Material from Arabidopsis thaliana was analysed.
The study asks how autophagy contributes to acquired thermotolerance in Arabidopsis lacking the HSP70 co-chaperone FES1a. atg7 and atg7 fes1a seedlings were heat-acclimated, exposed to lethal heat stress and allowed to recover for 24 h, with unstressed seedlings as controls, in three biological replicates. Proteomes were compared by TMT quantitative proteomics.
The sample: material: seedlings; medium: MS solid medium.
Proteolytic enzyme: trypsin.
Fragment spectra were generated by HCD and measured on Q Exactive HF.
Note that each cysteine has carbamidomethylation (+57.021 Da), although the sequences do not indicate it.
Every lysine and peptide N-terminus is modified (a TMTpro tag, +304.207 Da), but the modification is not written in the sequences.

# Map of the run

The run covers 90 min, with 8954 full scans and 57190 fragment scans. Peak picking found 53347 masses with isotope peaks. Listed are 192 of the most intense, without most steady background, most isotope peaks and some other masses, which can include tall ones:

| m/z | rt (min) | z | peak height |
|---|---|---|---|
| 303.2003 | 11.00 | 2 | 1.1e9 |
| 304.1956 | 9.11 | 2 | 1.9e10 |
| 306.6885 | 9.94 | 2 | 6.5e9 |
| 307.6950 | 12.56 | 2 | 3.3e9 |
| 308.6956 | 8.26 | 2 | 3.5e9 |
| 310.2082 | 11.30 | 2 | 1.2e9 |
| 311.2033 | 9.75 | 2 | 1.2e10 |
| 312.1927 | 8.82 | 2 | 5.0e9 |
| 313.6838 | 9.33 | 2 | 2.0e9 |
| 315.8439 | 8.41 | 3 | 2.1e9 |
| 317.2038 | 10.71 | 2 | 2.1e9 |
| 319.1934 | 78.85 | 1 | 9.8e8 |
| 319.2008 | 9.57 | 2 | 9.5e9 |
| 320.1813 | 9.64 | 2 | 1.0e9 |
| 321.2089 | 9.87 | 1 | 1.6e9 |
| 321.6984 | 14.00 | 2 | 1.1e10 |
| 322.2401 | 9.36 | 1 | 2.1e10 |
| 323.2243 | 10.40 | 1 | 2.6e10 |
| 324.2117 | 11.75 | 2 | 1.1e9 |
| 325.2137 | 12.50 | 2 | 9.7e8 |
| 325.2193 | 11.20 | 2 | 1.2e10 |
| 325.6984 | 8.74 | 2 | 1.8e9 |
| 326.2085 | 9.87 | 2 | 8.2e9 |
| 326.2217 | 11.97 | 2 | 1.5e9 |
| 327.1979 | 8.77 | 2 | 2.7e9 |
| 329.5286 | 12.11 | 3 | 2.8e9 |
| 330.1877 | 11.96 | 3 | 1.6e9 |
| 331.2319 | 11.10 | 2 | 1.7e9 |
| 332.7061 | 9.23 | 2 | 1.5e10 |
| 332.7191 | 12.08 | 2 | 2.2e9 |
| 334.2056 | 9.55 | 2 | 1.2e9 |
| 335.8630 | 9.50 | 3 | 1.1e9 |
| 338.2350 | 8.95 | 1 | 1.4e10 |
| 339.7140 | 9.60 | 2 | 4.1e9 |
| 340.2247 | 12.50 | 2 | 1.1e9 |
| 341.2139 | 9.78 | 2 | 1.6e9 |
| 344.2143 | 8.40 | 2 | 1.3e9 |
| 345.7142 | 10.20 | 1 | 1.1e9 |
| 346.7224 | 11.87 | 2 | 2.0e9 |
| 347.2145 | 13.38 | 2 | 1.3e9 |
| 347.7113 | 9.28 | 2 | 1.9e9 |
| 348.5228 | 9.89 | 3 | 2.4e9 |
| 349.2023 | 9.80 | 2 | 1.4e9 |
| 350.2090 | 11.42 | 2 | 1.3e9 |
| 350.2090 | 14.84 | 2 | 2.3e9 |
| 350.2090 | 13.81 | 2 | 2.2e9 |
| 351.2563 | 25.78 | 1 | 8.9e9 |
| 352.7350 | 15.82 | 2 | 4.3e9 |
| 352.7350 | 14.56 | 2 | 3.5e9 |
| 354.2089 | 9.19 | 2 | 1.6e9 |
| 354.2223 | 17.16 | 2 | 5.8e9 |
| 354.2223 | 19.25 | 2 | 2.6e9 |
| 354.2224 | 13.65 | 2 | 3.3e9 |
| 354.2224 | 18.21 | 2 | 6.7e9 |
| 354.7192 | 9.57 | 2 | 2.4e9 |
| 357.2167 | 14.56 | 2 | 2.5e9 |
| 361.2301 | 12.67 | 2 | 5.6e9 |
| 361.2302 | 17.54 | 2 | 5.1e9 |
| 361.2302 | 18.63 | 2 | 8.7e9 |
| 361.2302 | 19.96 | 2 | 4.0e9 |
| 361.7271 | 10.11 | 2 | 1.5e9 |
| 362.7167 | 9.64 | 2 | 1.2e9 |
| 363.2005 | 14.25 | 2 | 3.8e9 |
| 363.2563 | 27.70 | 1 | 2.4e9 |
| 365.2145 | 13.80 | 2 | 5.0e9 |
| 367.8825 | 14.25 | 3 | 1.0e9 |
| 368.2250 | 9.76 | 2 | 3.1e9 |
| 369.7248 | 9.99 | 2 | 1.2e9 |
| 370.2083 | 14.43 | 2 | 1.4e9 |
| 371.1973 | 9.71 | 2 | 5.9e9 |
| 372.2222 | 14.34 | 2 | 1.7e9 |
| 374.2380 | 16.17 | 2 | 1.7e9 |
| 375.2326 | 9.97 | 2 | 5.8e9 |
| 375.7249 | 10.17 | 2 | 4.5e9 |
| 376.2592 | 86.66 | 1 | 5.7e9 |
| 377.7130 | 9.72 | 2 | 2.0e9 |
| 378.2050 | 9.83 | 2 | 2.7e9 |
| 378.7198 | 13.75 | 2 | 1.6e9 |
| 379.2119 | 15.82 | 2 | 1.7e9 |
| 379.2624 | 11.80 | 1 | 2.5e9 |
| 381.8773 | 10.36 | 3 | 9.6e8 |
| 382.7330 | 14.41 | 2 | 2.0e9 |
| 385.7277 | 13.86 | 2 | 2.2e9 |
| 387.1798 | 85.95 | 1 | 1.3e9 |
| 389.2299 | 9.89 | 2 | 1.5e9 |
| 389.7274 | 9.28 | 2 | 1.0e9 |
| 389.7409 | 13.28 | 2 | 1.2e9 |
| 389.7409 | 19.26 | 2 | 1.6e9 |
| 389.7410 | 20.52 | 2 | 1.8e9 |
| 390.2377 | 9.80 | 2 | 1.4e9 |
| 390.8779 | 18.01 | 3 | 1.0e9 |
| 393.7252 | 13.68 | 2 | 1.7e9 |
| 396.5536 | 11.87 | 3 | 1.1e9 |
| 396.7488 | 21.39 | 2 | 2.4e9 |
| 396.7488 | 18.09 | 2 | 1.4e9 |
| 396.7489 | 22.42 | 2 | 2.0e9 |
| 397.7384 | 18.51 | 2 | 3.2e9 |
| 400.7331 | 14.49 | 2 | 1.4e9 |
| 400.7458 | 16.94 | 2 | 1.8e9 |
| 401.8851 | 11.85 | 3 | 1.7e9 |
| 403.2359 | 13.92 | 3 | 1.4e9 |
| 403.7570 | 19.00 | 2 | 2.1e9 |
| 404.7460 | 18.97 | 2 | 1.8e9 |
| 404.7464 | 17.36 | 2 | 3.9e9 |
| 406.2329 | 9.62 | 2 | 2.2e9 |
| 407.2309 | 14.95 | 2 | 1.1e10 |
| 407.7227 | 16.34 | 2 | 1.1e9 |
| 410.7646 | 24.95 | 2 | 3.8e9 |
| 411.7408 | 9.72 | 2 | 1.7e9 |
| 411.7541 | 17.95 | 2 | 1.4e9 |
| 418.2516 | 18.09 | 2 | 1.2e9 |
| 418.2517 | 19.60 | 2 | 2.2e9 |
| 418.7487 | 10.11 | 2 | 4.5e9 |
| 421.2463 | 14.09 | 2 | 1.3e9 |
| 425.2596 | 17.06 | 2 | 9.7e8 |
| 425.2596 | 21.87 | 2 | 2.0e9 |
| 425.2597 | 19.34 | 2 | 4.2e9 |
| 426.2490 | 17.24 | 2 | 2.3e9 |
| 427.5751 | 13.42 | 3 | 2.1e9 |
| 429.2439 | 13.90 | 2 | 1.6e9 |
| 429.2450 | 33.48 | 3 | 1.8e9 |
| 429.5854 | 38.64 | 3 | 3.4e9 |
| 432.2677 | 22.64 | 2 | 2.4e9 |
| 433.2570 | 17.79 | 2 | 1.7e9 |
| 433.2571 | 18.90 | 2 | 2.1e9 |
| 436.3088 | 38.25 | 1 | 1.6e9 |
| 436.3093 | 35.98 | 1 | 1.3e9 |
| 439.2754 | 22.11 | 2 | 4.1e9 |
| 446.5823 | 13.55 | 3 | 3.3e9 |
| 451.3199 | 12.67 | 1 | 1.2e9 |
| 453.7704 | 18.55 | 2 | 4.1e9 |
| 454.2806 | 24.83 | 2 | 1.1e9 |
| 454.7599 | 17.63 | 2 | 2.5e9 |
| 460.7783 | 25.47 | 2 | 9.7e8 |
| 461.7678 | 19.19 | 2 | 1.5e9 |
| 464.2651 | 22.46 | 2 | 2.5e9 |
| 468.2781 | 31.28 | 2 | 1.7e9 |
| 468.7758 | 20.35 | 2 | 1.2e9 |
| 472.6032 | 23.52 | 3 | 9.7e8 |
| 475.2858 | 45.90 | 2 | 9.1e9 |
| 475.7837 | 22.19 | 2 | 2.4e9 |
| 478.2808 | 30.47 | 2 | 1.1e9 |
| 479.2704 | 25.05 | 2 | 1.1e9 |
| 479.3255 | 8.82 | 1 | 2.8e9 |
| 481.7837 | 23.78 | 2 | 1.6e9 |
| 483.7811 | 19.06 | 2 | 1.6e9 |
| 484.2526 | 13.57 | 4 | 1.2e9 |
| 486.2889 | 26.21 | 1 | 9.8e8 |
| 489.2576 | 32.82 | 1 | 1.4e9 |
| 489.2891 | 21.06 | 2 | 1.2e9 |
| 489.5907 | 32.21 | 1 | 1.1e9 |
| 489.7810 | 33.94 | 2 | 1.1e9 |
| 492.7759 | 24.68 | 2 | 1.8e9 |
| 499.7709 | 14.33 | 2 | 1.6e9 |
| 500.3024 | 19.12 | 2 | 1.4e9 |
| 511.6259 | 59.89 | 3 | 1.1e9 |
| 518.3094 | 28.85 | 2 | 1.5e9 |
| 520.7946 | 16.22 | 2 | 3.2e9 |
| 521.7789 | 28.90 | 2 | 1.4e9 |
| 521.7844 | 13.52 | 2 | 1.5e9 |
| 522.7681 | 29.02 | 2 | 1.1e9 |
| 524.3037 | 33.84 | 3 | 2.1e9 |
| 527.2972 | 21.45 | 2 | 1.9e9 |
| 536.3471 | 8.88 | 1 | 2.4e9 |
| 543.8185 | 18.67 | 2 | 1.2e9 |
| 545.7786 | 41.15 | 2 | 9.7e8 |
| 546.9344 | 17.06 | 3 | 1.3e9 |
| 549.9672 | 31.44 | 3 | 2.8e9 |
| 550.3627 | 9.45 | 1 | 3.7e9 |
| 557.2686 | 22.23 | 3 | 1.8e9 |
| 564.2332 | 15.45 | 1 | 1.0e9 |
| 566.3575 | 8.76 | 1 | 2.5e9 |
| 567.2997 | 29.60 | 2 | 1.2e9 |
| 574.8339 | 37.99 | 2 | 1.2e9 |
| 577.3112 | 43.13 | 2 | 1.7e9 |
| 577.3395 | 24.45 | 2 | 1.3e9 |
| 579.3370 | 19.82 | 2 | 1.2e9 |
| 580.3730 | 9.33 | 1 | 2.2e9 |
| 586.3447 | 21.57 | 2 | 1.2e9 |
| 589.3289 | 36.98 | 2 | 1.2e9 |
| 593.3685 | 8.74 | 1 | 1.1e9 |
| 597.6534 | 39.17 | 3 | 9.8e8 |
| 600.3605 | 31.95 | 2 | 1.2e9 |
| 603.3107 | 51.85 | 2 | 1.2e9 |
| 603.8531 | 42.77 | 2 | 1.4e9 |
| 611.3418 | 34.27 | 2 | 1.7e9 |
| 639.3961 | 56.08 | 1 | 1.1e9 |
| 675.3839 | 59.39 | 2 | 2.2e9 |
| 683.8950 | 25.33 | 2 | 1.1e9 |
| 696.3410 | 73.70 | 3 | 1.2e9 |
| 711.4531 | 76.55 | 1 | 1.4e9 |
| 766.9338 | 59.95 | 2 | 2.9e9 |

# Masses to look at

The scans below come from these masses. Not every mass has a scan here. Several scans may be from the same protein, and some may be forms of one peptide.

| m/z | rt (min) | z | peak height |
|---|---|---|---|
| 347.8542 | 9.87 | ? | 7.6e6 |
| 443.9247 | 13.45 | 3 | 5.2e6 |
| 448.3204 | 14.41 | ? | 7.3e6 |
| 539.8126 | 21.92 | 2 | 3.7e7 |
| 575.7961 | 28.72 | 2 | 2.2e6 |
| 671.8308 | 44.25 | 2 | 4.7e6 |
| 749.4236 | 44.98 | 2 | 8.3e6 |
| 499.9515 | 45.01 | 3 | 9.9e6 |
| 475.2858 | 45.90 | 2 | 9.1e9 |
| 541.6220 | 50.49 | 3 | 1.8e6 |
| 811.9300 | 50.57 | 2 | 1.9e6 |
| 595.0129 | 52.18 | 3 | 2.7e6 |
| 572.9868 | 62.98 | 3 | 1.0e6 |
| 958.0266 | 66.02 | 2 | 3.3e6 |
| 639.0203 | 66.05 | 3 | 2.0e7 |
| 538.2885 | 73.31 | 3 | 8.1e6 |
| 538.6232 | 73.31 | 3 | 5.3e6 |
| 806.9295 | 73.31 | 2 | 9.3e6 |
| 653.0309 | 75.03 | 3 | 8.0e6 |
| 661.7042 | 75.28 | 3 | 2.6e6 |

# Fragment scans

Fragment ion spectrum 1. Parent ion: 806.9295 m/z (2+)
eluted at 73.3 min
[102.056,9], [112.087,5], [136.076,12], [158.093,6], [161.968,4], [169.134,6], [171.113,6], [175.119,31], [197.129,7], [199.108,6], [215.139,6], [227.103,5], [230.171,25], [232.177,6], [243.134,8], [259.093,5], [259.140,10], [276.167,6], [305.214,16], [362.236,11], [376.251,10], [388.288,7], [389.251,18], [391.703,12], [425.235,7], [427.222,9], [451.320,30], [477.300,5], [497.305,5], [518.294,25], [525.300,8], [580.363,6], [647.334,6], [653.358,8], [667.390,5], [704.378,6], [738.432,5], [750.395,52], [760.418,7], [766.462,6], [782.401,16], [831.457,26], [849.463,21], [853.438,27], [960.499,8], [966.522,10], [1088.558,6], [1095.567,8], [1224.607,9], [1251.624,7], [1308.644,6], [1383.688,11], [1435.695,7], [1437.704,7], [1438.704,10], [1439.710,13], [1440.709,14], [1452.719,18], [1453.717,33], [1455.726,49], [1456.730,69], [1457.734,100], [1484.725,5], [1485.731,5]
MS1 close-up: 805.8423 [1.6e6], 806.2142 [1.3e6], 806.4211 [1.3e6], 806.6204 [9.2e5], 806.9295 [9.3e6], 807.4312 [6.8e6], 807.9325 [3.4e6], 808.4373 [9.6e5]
Best hit: GYQEAIEEITR (secure)
From: Squalene synthase 1 (SQS1, P53799)
Peak identities: 102.056 imm(E), 112.087 imm(R-NH3), 136.076 imm(Y), 158.093 y1-NH3, 175.119 y1, 259.140 y2-NH3, 276.167 y2, 305.214 whole tag, 362.236 b1, 389.251 y3, 497.305 a2, 518.294 y4, 525.300 b2, 647.334 y5, 653.358 b3, 760.418 y6, 782.401 b4, 831.457 y7, 853.438 b5, 960.499 y8, 966.522 b6, 1088.558 y9, 1095.567 b7, 1224.607 b8, 1251.624 y10

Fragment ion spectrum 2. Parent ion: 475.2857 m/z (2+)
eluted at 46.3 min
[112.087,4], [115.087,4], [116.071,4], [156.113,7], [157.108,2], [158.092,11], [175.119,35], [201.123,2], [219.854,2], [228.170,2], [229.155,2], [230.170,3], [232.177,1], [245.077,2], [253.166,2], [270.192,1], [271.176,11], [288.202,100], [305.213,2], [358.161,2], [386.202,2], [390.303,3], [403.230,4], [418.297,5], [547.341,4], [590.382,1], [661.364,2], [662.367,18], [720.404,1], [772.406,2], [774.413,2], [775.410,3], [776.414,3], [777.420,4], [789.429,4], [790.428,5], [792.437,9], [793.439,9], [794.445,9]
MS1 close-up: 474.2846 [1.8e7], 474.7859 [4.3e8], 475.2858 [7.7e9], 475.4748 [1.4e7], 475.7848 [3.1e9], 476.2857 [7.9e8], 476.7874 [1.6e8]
Best hit: none found

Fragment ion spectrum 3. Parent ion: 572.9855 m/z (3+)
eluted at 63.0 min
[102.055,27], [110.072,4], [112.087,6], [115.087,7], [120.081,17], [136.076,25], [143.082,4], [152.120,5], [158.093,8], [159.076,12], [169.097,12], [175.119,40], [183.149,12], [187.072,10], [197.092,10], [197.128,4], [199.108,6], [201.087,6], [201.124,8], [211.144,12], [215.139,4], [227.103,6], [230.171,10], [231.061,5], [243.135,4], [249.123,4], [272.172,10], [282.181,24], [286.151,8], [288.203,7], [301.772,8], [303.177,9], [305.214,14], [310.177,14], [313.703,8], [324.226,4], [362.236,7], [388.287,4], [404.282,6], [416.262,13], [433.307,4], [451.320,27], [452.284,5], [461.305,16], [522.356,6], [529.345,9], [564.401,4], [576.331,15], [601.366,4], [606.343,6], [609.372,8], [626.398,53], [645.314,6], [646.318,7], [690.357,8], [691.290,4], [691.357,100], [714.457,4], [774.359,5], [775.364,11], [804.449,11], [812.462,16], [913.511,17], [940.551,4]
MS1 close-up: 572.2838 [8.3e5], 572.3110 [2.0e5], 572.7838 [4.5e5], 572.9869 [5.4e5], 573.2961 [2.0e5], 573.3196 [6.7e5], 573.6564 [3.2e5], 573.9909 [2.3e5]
Best hit: GVDDITGEPLIQR (probable)
From: Adenylate kinase 4 (ADK1, O82514) (or a close relative)
Peak identities: 102.055 imm(E), 112.087 imm(R-NH3), 158.093 y1-NH3, 159.076 int. TG, 175.119 y1, 183.149 int. PL-CO, 187.072 int. GE, 197.128 int. IT-H2O, 199.108 int. EP-CO, 211.144 int. PL, 215.139 int. IT, 227.103 int. EP, 231.061 int. DD, 286.151 y2-NH3, 303.177 y2, 305.214 whole tag, 313.703 y5++, 324.226 int. PLI, 362.236 b1, 416.262 y3, 433.307 a2, 452.284 int. PLIQ, 461.305 b2, 529.345 y4, 576.331 b3, 609.372 y5-NH3, 626.398 y5, 691.357 b4, 804.449 b5, 812.462 y7, 913.511 y8

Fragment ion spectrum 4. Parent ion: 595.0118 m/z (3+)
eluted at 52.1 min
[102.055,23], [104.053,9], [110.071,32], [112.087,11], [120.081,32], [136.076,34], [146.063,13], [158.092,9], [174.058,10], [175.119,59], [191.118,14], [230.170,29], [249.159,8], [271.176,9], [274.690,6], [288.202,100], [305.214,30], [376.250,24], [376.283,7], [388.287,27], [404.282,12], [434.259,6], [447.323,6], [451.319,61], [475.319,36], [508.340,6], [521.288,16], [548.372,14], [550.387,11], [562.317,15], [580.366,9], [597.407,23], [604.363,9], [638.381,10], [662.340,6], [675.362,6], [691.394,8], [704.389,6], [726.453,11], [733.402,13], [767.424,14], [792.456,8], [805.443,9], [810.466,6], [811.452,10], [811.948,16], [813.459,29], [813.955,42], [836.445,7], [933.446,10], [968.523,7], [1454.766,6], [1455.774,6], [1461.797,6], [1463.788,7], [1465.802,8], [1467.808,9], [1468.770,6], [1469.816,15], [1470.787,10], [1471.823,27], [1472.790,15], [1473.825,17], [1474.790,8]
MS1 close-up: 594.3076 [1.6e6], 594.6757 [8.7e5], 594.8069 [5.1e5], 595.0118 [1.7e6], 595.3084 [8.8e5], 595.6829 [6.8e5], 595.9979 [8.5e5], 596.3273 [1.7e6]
Best hit: VAEEIAREEK isolated at M+1 (secure)
From: NAD(P)-binding Rossmann-fold superfamily protein (Q8LB87)
Peak identities: 102.055 imm(E), 112.087 imm(R-NH3), 305.214 whole tag, 376.283 a1, 404.282 b1, 447.323 a2, 451.319 y1, 475.319 b2, 580.366 y2, 604.363 b3, 691.394 y3-H2O, 733.402 b4

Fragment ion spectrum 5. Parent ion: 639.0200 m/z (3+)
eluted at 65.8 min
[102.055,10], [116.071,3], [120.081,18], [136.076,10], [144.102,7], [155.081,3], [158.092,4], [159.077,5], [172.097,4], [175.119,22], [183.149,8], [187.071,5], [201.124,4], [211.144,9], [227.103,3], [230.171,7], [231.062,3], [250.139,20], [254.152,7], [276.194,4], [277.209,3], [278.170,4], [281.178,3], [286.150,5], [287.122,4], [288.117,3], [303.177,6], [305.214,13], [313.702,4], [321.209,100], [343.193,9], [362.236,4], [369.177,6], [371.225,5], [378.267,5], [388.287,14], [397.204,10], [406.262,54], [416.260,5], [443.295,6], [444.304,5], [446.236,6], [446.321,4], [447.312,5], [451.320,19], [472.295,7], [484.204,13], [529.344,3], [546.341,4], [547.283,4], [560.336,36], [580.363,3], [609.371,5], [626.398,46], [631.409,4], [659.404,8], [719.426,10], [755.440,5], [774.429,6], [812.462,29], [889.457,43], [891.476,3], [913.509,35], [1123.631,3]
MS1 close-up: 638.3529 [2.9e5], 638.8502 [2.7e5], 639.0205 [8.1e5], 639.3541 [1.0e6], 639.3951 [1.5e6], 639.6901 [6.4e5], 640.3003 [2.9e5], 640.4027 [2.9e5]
Relative to scan 3, this peptide measures about 198.10 Da heavier. Recurring here: that scan's y1, y2, y3, y4, y5, y5++, y7 and y8. Moved by the same mass: scan 3's b1 to 560.336 (b3 here), b2 to 659.404 (b4 here), b3 to 774.429 (b5 here), b4 to 889.457 (b6 here).
Best hit: TPGVDDITGEPLIQR (secure)
From: Adenylate kinase 4 (ADK1, O82514)
Peak identities: 102.055 imm(E), 155.081 int. PG, 158.092 y1-NH3, 159.077 int. TG, 175.119 y1, 183.149 int. PL-CO, 187.071 int. GE, 211.144 int. PL, 227.103 int. EP, 231.062 int. DD, 254.152 int. PGV, 286.150 y2-NH3, 288.117 int. TGE, 303.177 y2, 305.214 whole tag, 313.702 y5++, 369.177 int. PGVD, 378.267 a1, 406.262 b1, 416.260 y3, 484.204 int. PGVDD, 529.344 y4, 560.336 b3, 609.371 y5-NH3, 626.398 y5, 631.409 a4, 659.404 b4, 755.440 y6, 774.429 b5, 812.462 y7, 889.457 b6, 913.509 y8

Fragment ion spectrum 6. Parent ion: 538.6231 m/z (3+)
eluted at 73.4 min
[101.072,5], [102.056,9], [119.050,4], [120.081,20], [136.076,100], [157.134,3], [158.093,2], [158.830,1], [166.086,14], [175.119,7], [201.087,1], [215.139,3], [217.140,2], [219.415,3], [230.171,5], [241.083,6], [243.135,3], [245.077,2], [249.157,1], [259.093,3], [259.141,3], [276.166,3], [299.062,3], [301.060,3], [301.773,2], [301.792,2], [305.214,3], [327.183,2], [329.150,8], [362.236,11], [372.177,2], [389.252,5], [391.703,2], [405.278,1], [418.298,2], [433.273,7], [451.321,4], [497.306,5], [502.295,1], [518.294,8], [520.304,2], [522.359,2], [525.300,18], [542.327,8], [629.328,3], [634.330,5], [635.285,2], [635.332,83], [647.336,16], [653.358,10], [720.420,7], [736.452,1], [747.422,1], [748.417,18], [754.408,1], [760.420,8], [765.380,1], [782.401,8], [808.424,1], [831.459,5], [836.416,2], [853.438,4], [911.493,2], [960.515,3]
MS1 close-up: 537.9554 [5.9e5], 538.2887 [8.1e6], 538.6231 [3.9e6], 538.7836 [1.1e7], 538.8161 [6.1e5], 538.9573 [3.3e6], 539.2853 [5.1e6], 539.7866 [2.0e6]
Best hit: GYQEAIEEITR isolated at M+1 (secure)
From: Squalene synthase 1 (SQS1, P53799)
Peak identities: 101.072 imm(Q), 102.056 imm(E), 136.076 imm(Y), 158.093 y1-NH3, 175.119 y1, 201.087 int. EA, 215.139 int. IT, 241.083 int. EE-H2O, 243.135 int. IE, 259.093 int. EE, 259.141 y2-NH3, 276.166 y2, 305.214 whole tag, 362.236 b1, 372.177 int. IEE, 389.252 y3, 497.306 a2, 518.294 y4, 525.300 b2, 629.328 y5-H2O, 647.336 y5, 653.358 b3, 754.408 a4, 760.420 y6, 765.380 b4-NH3, 782.401 b4, 831.459 y7, 836.416 b5-NH3, 853.438 b5

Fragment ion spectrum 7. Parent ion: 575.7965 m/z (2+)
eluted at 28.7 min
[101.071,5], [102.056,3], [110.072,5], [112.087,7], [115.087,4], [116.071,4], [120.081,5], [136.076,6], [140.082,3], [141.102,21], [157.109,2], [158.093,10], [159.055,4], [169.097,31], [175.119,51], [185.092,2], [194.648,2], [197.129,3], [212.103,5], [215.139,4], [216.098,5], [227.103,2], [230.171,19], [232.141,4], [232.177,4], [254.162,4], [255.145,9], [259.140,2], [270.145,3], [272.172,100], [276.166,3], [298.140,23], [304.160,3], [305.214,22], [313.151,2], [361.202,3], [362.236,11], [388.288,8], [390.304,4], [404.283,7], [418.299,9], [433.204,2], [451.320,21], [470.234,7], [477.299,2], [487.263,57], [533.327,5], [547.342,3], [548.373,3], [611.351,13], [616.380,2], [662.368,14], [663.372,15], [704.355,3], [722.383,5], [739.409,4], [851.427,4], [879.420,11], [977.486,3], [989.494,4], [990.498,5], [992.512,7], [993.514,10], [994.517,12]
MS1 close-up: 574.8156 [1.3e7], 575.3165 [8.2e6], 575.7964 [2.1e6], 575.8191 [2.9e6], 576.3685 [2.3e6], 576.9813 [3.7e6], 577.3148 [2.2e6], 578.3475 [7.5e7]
Best hit: no confident match

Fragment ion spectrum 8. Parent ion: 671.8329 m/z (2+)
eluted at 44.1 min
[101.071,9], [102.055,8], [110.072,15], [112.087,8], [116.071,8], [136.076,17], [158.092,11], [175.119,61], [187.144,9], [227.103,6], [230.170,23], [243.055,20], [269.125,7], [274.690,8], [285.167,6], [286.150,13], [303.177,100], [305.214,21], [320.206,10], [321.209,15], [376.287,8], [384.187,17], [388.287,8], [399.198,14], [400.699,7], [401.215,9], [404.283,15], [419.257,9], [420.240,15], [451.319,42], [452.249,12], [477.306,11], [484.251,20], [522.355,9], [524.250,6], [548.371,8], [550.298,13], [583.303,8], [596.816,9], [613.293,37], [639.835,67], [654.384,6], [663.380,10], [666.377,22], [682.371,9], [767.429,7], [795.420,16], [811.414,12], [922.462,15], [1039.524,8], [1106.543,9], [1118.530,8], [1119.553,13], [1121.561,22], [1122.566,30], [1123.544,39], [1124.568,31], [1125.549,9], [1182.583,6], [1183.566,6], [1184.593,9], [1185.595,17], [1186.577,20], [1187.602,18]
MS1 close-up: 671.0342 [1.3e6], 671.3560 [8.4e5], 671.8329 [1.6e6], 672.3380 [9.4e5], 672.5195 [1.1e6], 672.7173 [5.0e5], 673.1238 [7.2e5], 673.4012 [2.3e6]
Best hit: VFDEM[+15.9949]PER (secure)
From: Small ribosomal subunit protein mS79 (rPPR3b) (At3g13160, Q9LK57) (or a close relative)
Peak identities: 102.055 imm(E), 112.087 imm(R-NH3), 158.092 y1-NH3, 175.119 y1, 286.150 y2-H2O, 305.214 whole tag, 376.287 a1, 384.187 y3-NH3, 401.215 y3, 404.283 b1, 484.251 y4-CH4SO, 613.293 y5-CH4SO, 639.835 parent-CH4SO++, 666.377 b3, 767.429 a4, 795.420 b4

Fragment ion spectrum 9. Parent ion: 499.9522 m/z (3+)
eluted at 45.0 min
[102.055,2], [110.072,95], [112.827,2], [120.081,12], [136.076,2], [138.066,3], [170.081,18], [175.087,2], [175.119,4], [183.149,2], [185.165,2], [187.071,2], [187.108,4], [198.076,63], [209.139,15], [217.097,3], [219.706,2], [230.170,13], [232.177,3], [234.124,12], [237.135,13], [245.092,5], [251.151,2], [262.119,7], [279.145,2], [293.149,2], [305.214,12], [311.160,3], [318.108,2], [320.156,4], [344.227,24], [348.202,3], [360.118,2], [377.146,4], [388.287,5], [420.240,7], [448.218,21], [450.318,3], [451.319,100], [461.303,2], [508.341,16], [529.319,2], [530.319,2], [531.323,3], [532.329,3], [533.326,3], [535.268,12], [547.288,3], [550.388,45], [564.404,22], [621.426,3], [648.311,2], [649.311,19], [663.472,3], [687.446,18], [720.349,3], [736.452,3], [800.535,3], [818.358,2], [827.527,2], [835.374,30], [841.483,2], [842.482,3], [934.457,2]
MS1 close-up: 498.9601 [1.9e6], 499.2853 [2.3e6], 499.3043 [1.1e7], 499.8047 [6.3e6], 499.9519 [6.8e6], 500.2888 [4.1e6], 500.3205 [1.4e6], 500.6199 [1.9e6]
Best hit: DDNADVLK (secure)
From: Adenylate kinase 4 (ADK1, O82514)
Peak identities: 305.214 whole tag, 420.240 b1, 451.319 y1, 535.268 b2, 564.404 y2, 649.311 b3, 663.472 y3, 720.349 b4, 835.374 b5

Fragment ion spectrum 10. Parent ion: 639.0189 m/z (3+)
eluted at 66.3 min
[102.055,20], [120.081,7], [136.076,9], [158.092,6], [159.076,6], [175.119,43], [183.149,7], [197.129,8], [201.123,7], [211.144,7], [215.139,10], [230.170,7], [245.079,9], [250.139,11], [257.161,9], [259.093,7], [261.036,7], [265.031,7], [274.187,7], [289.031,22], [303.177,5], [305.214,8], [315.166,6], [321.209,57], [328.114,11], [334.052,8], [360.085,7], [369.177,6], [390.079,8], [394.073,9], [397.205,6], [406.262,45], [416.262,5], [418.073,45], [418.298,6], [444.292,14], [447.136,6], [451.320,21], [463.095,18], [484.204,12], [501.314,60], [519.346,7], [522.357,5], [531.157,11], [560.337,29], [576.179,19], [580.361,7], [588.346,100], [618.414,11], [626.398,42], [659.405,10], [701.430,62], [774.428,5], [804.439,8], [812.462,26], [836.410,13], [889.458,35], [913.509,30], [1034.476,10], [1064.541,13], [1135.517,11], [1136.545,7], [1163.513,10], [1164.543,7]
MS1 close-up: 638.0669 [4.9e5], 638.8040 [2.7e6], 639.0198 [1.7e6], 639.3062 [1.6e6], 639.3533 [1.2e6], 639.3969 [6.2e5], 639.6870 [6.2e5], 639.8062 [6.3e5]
Same precursor as scan 5. The peaks in common include that scan's b5, b6, y1, y2, y3, y5, y7 and y8.
Best hit: TPGVDDITGEPLIQR (secure)
From: Adenylate kinase 4 (ADK1, O82514)
Peak identities: 102.055 imm(E), 158.092 y1-NH3, 175.119 y1, 303.177 y2, 305.214 whole tag, 369.177 int. PGVD, 397.205 int. GEPL, 406.262 b1, 416.262 y3, 484.204 int. PGVDD, 560.337 b3, 626.398 y5, 659.405 b4, 774.428 b5, 812.462 y7, 889.458 b6, 913.509 y8

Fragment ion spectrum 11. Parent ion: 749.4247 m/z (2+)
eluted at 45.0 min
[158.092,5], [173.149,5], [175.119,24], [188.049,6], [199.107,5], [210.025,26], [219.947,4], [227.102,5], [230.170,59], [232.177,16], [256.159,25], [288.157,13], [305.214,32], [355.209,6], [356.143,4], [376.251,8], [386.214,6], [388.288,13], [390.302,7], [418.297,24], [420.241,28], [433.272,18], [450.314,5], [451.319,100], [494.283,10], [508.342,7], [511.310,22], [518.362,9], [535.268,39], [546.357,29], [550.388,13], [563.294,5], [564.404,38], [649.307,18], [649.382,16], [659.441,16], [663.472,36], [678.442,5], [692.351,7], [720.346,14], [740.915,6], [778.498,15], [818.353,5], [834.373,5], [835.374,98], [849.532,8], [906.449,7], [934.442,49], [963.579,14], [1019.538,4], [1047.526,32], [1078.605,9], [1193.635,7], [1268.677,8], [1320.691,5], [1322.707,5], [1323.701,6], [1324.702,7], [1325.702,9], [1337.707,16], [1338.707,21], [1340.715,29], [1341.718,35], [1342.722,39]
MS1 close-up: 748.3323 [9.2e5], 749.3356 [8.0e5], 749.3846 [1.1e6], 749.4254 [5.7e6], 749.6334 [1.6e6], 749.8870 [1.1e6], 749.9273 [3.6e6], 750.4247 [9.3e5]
The same neutral mass as scan 9, in a different charge state and at about the same time. Recurring here: scan 9's b1, b2, b3, b4, b5, y1, y2 and y3.
Best hit: DDNADVLK (secure)
From: Adenylate kinase 4 (ADK1, O82514)
Peak identities: 305.214 whole tag, 420.241 b1, 451.319 y1, 535.268 b2, 564.404 y2, 649.307 b3, 663.472 y3, 692.351 a4, 720.346 b4, 740.915 parent-NH3++, 778.498 y4, 818.353 b5-NH3, 835.374 b5, 849.532 y5, 906.449 a6, 934.442 b6, 963.579 y6, 1019.538 a7, 1047.526 b7, 1078.605 y7

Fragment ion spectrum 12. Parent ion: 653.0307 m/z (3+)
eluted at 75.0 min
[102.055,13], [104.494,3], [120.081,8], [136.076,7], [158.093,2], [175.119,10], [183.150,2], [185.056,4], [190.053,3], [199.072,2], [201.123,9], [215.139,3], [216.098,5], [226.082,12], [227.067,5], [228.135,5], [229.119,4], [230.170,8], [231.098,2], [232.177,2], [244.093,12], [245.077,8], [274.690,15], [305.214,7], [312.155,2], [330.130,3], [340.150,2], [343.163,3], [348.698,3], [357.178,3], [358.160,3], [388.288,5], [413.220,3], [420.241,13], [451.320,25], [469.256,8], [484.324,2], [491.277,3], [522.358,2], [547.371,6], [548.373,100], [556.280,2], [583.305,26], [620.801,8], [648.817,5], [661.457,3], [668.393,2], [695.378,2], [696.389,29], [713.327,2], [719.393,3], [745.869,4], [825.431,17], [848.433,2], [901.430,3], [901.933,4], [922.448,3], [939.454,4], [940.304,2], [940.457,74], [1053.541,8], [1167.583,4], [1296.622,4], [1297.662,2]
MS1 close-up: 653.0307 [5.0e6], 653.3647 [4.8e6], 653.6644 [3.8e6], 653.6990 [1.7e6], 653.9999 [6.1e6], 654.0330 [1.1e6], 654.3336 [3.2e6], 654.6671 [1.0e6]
Best hit: DYLEDINEIPK (secure)
From: Squalene synthase 1 (SQS1, P53799)
Peak identities: 102.055 imm(E), 136.076 imm(Y), 201.123 int. DI-CO, 216.098 int. NE-CO, 226.082 int. NE-H2O, 227.067 int. ED-H2O, 228.135 int. IN, 229.119 int. DI, 244.093 int. NE, 245.077 int. ED, 274.690 y2++, 305.214 whole tag, 340.150 int. LED-H2O, 343.163 int. DIN, 357.178 int. INE, 358.160 int. LED, 420.241 b1, 451.320 y1, 548.373 y2, 583.305 b2, 661.457 y3, 668.393 a3, 696.389 b3, 825.431 b4, 922.448 b5-H2O, 940.457 b5, 1053.541 b6, 1167.583 b7, 1296.622 b8
Probable second peptide in the scan: GELDELEREDFFR (3+, m/z 653.66): 175.119 y1, 469.256 y3, 491.277 b2, 713.327 y5, 719.393 b4, 848.433 b5

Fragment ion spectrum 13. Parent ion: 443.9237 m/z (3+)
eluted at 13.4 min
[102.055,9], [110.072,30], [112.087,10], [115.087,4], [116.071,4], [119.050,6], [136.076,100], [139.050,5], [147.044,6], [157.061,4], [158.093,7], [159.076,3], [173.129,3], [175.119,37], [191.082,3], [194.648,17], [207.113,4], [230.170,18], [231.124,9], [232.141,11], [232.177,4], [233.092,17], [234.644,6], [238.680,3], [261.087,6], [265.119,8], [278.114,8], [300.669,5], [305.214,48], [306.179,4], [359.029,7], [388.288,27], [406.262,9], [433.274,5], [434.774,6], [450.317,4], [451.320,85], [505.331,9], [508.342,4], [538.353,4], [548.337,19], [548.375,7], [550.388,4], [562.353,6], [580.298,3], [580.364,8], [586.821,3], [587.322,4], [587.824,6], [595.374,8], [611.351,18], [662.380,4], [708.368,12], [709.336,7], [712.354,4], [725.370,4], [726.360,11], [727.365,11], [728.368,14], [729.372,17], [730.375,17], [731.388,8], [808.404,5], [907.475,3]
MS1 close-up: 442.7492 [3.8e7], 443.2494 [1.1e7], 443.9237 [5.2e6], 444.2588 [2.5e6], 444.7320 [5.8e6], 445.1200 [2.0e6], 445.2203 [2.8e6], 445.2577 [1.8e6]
Best hit: TVVEEHRR (favoured)
From: Molybdopterin synthase catalytic subunit (MOCS2, O22827), if the peptide is right
Peak identities: 102.055 imm(E), 110.072 imm(H), 112.087 imm(R-NH3), 158.093 y1-NH3, 175.119 y1, 234.644 y3++, 305.214 whole tag, 406.262 b1, 505.331 b2, 580.298 y4-NH3, 709.336 y5-NH3, 726.360 y5, 808.404 y6-NH3, 907.475 y7-NH3

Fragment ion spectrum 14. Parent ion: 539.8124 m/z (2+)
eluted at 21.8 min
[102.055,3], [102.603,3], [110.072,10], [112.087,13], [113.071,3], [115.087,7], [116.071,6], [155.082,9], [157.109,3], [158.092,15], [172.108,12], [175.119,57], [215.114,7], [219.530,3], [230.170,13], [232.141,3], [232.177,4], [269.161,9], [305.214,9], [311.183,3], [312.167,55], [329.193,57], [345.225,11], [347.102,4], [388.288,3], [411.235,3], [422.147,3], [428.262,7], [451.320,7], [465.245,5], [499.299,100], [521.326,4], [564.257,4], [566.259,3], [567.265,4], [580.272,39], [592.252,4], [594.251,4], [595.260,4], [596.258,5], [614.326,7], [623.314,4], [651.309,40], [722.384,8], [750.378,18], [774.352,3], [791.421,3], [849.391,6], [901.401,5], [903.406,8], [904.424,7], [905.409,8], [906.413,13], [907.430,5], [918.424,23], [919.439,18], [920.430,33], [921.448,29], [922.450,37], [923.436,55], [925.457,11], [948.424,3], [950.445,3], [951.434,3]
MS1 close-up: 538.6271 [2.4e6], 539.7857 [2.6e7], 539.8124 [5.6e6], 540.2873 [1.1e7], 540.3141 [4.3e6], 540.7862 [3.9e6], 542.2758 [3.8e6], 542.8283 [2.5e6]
Best hit: QTAEGLR (probable)
From: Photosynthetic NDH subunit of lumenal location 2, chloroplastic (PNSL2, Q9XI73)
Peak identities: 102.055 imm(E), 112.087 imm(R-NH3), 157.109 y1-H2O, 158.092 y1-NH3, 175.119 y1, 305.214 whole tag, 345.225 y3, 791.421 b5
Probable second peptide in the scan: CDAVPGR (2+, m/z 539.78): 232.141 y2, 329.193 y3, 428.262 y4, 499.299 y5, 580.272 b2, 614.326 y6, 651.309 b3, 750.378 b4

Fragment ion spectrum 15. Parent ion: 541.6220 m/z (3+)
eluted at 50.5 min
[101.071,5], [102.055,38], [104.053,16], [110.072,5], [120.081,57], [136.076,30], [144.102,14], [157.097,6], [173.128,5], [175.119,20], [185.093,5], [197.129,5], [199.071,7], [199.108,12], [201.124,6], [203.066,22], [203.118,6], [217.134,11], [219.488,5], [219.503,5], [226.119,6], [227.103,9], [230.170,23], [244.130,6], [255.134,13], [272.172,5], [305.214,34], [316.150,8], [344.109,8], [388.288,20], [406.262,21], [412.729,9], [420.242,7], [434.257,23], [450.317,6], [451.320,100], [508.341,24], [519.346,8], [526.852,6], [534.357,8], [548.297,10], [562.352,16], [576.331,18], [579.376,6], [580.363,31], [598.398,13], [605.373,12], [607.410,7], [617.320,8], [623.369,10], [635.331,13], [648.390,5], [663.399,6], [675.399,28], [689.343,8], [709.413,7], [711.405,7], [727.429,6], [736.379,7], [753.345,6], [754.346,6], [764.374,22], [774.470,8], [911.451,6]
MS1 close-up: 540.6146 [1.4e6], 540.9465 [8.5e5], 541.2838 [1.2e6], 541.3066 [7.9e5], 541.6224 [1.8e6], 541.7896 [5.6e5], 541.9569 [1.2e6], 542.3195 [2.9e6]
Best hit: ENSEFMEK isolated at M+1 (secure)
From: Molybdopterin synthase catalytic subunit (MOCS2, O22827)
Peak identities: 102.055 imm(E), 104.053 imm(M), 120.081 imm(F), 305.214 whole tag, 406.262 a1, 434.257 b1, 451.320 y1, 548.297 b2, 562.352 y2-H2O, 580.363 y2, 617.320 b3-H2O, 635.331 b3, 711.405 y3, 736.379 a4, 764.374 b4, 911.451 b5

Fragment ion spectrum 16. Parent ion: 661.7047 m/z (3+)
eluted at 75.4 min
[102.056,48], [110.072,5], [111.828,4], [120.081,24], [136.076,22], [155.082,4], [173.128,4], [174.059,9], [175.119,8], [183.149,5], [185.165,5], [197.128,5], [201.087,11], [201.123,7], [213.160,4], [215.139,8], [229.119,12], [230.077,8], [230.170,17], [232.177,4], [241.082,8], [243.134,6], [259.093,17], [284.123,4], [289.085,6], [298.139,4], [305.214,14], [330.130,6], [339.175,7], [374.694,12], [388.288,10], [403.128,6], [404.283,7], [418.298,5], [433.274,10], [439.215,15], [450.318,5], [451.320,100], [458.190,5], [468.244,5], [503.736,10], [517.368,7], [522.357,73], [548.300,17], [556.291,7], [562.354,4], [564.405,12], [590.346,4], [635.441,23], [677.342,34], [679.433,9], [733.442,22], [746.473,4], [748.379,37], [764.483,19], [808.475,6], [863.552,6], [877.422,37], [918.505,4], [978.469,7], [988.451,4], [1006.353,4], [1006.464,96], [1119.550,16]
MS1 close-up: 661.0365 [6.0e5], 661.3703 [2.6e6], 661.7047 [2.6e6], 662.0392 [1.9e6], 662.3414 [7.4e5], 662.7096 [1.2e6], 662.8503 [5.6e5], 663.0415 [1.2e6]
Best hit: QDEAEEIVELAK isolated at M+1 (secure)
From: Small ribosomal subunit protein mS79 (rPPR3b) (At3g13160, Q9LK57)
Peak identities: 102.056 imm(E), 185.165 int. IV-CO, 201.087 int. EA, 201.123 int. VE-CO, 213.160 int. IV, 215.139 int. EI-CO, 229.119 int. VE, 241.082 int. EE-H2O, 243.134 int. EI, 259.093 int. EE, 305.214 whole tag, 330.130 int. EAE, 433.274 b1, 451.320 y1, 522.357 y2, 548.300 b2, 635.441 y3, 677.342 b3, 746.473 y4-H2O, 748.379 b4, 764.483 y4, 863.552 y5, 877.422 b5, 978.469 a6, 988.451 b6-H2O, 1006.464 b6, 1119.550 b7

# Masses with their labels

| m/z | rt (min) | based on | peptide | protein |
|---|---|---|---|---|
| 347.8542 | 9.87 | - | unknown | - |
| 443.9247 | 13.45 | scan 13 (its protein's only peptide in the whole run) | TVVEEHRR (uncertain) | MOCS2, if the peptide is right (rests on one peptide) |
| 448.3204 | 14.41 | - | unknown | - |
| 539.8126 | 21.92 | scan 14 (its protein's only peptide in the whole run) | QTAEGLR | PNSL2 (rests on one peptide) |
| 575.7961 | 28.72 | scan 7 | unknown | - |
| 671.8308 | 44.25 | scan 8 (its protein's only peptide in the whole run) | VFDEM[+15.9949]PER | At3g13160 (or a close relative) (rests on one peptide) |
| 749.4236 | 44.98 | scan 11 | DDNADVLK | ADK1 |
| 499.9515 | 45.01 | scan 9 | DDNADVLK | ADK1 |
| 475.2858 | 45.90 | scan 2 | unknown | - |
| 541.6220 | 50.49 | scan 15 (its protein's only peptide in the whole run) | ENSEFMEK isolated at M+1 | MOCS2 (rests on one peptide) |
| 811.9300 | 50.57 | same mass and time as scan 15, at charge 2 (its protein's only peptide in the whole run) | ENSEFMEK isolated at M+1 | MOCS2 (rests on one peptide) |
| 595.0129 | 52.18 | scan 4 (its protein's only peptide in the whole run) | VAEEIAREEK isolated at M+1 | NAD(P)-binding Rossmann-fold superfamily protein (Q8LB87) (rests on one peptide) |
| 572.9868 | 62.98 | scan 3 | GVDDITGEPLIQR | ADK1 (or a close relative) |
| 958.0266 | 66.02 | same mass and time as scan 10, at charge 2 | TPGVDDITGEPLIQR | ADK1 |
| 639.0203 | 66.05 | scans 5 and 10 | TPGVDDITGEPLIQR | ADK1 |
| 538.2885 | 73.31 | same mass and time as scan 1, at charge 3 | GYQEAIEEITR | SQS1 |
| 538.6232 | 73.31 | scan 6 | GYQEAIEEITR isolated at M+1 | SQS1 |
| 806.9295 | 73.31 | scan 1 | GYQEAIEEITR | SQS1 |
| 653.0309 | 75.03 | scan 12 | DYLEDINEIPK | SQS1 |
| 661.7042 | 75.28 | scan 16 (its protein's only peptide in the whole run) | QDEAEEIVELAK isolated at M+1 | At3g13160 (rests on one peptide) |

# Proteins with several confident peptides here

- Scans 1, 6 and 12: 2 peptides of Squalene synthase 1 (SQS1, P53799). These scans cover residues 135-145 and 215-225 of its 410 residues.
- Scans 3, 5, 9, 10 and 11: 3 peptides of Adenylate kinase 4 (ADK1, O82514). These scans cover residues 179-193 and 195-202 of its 246 residues. 1 of the peptides could also come from a close relative.
- Scans 8 and 16: 2 peptides of Small ribosomal subunit protein mS79 (rPPR3b) (At3g13160, Q9LK57). These scans cover residues 128-135 and 368-379 of its 394 residues. 1 of the peptides could also come from a close relative.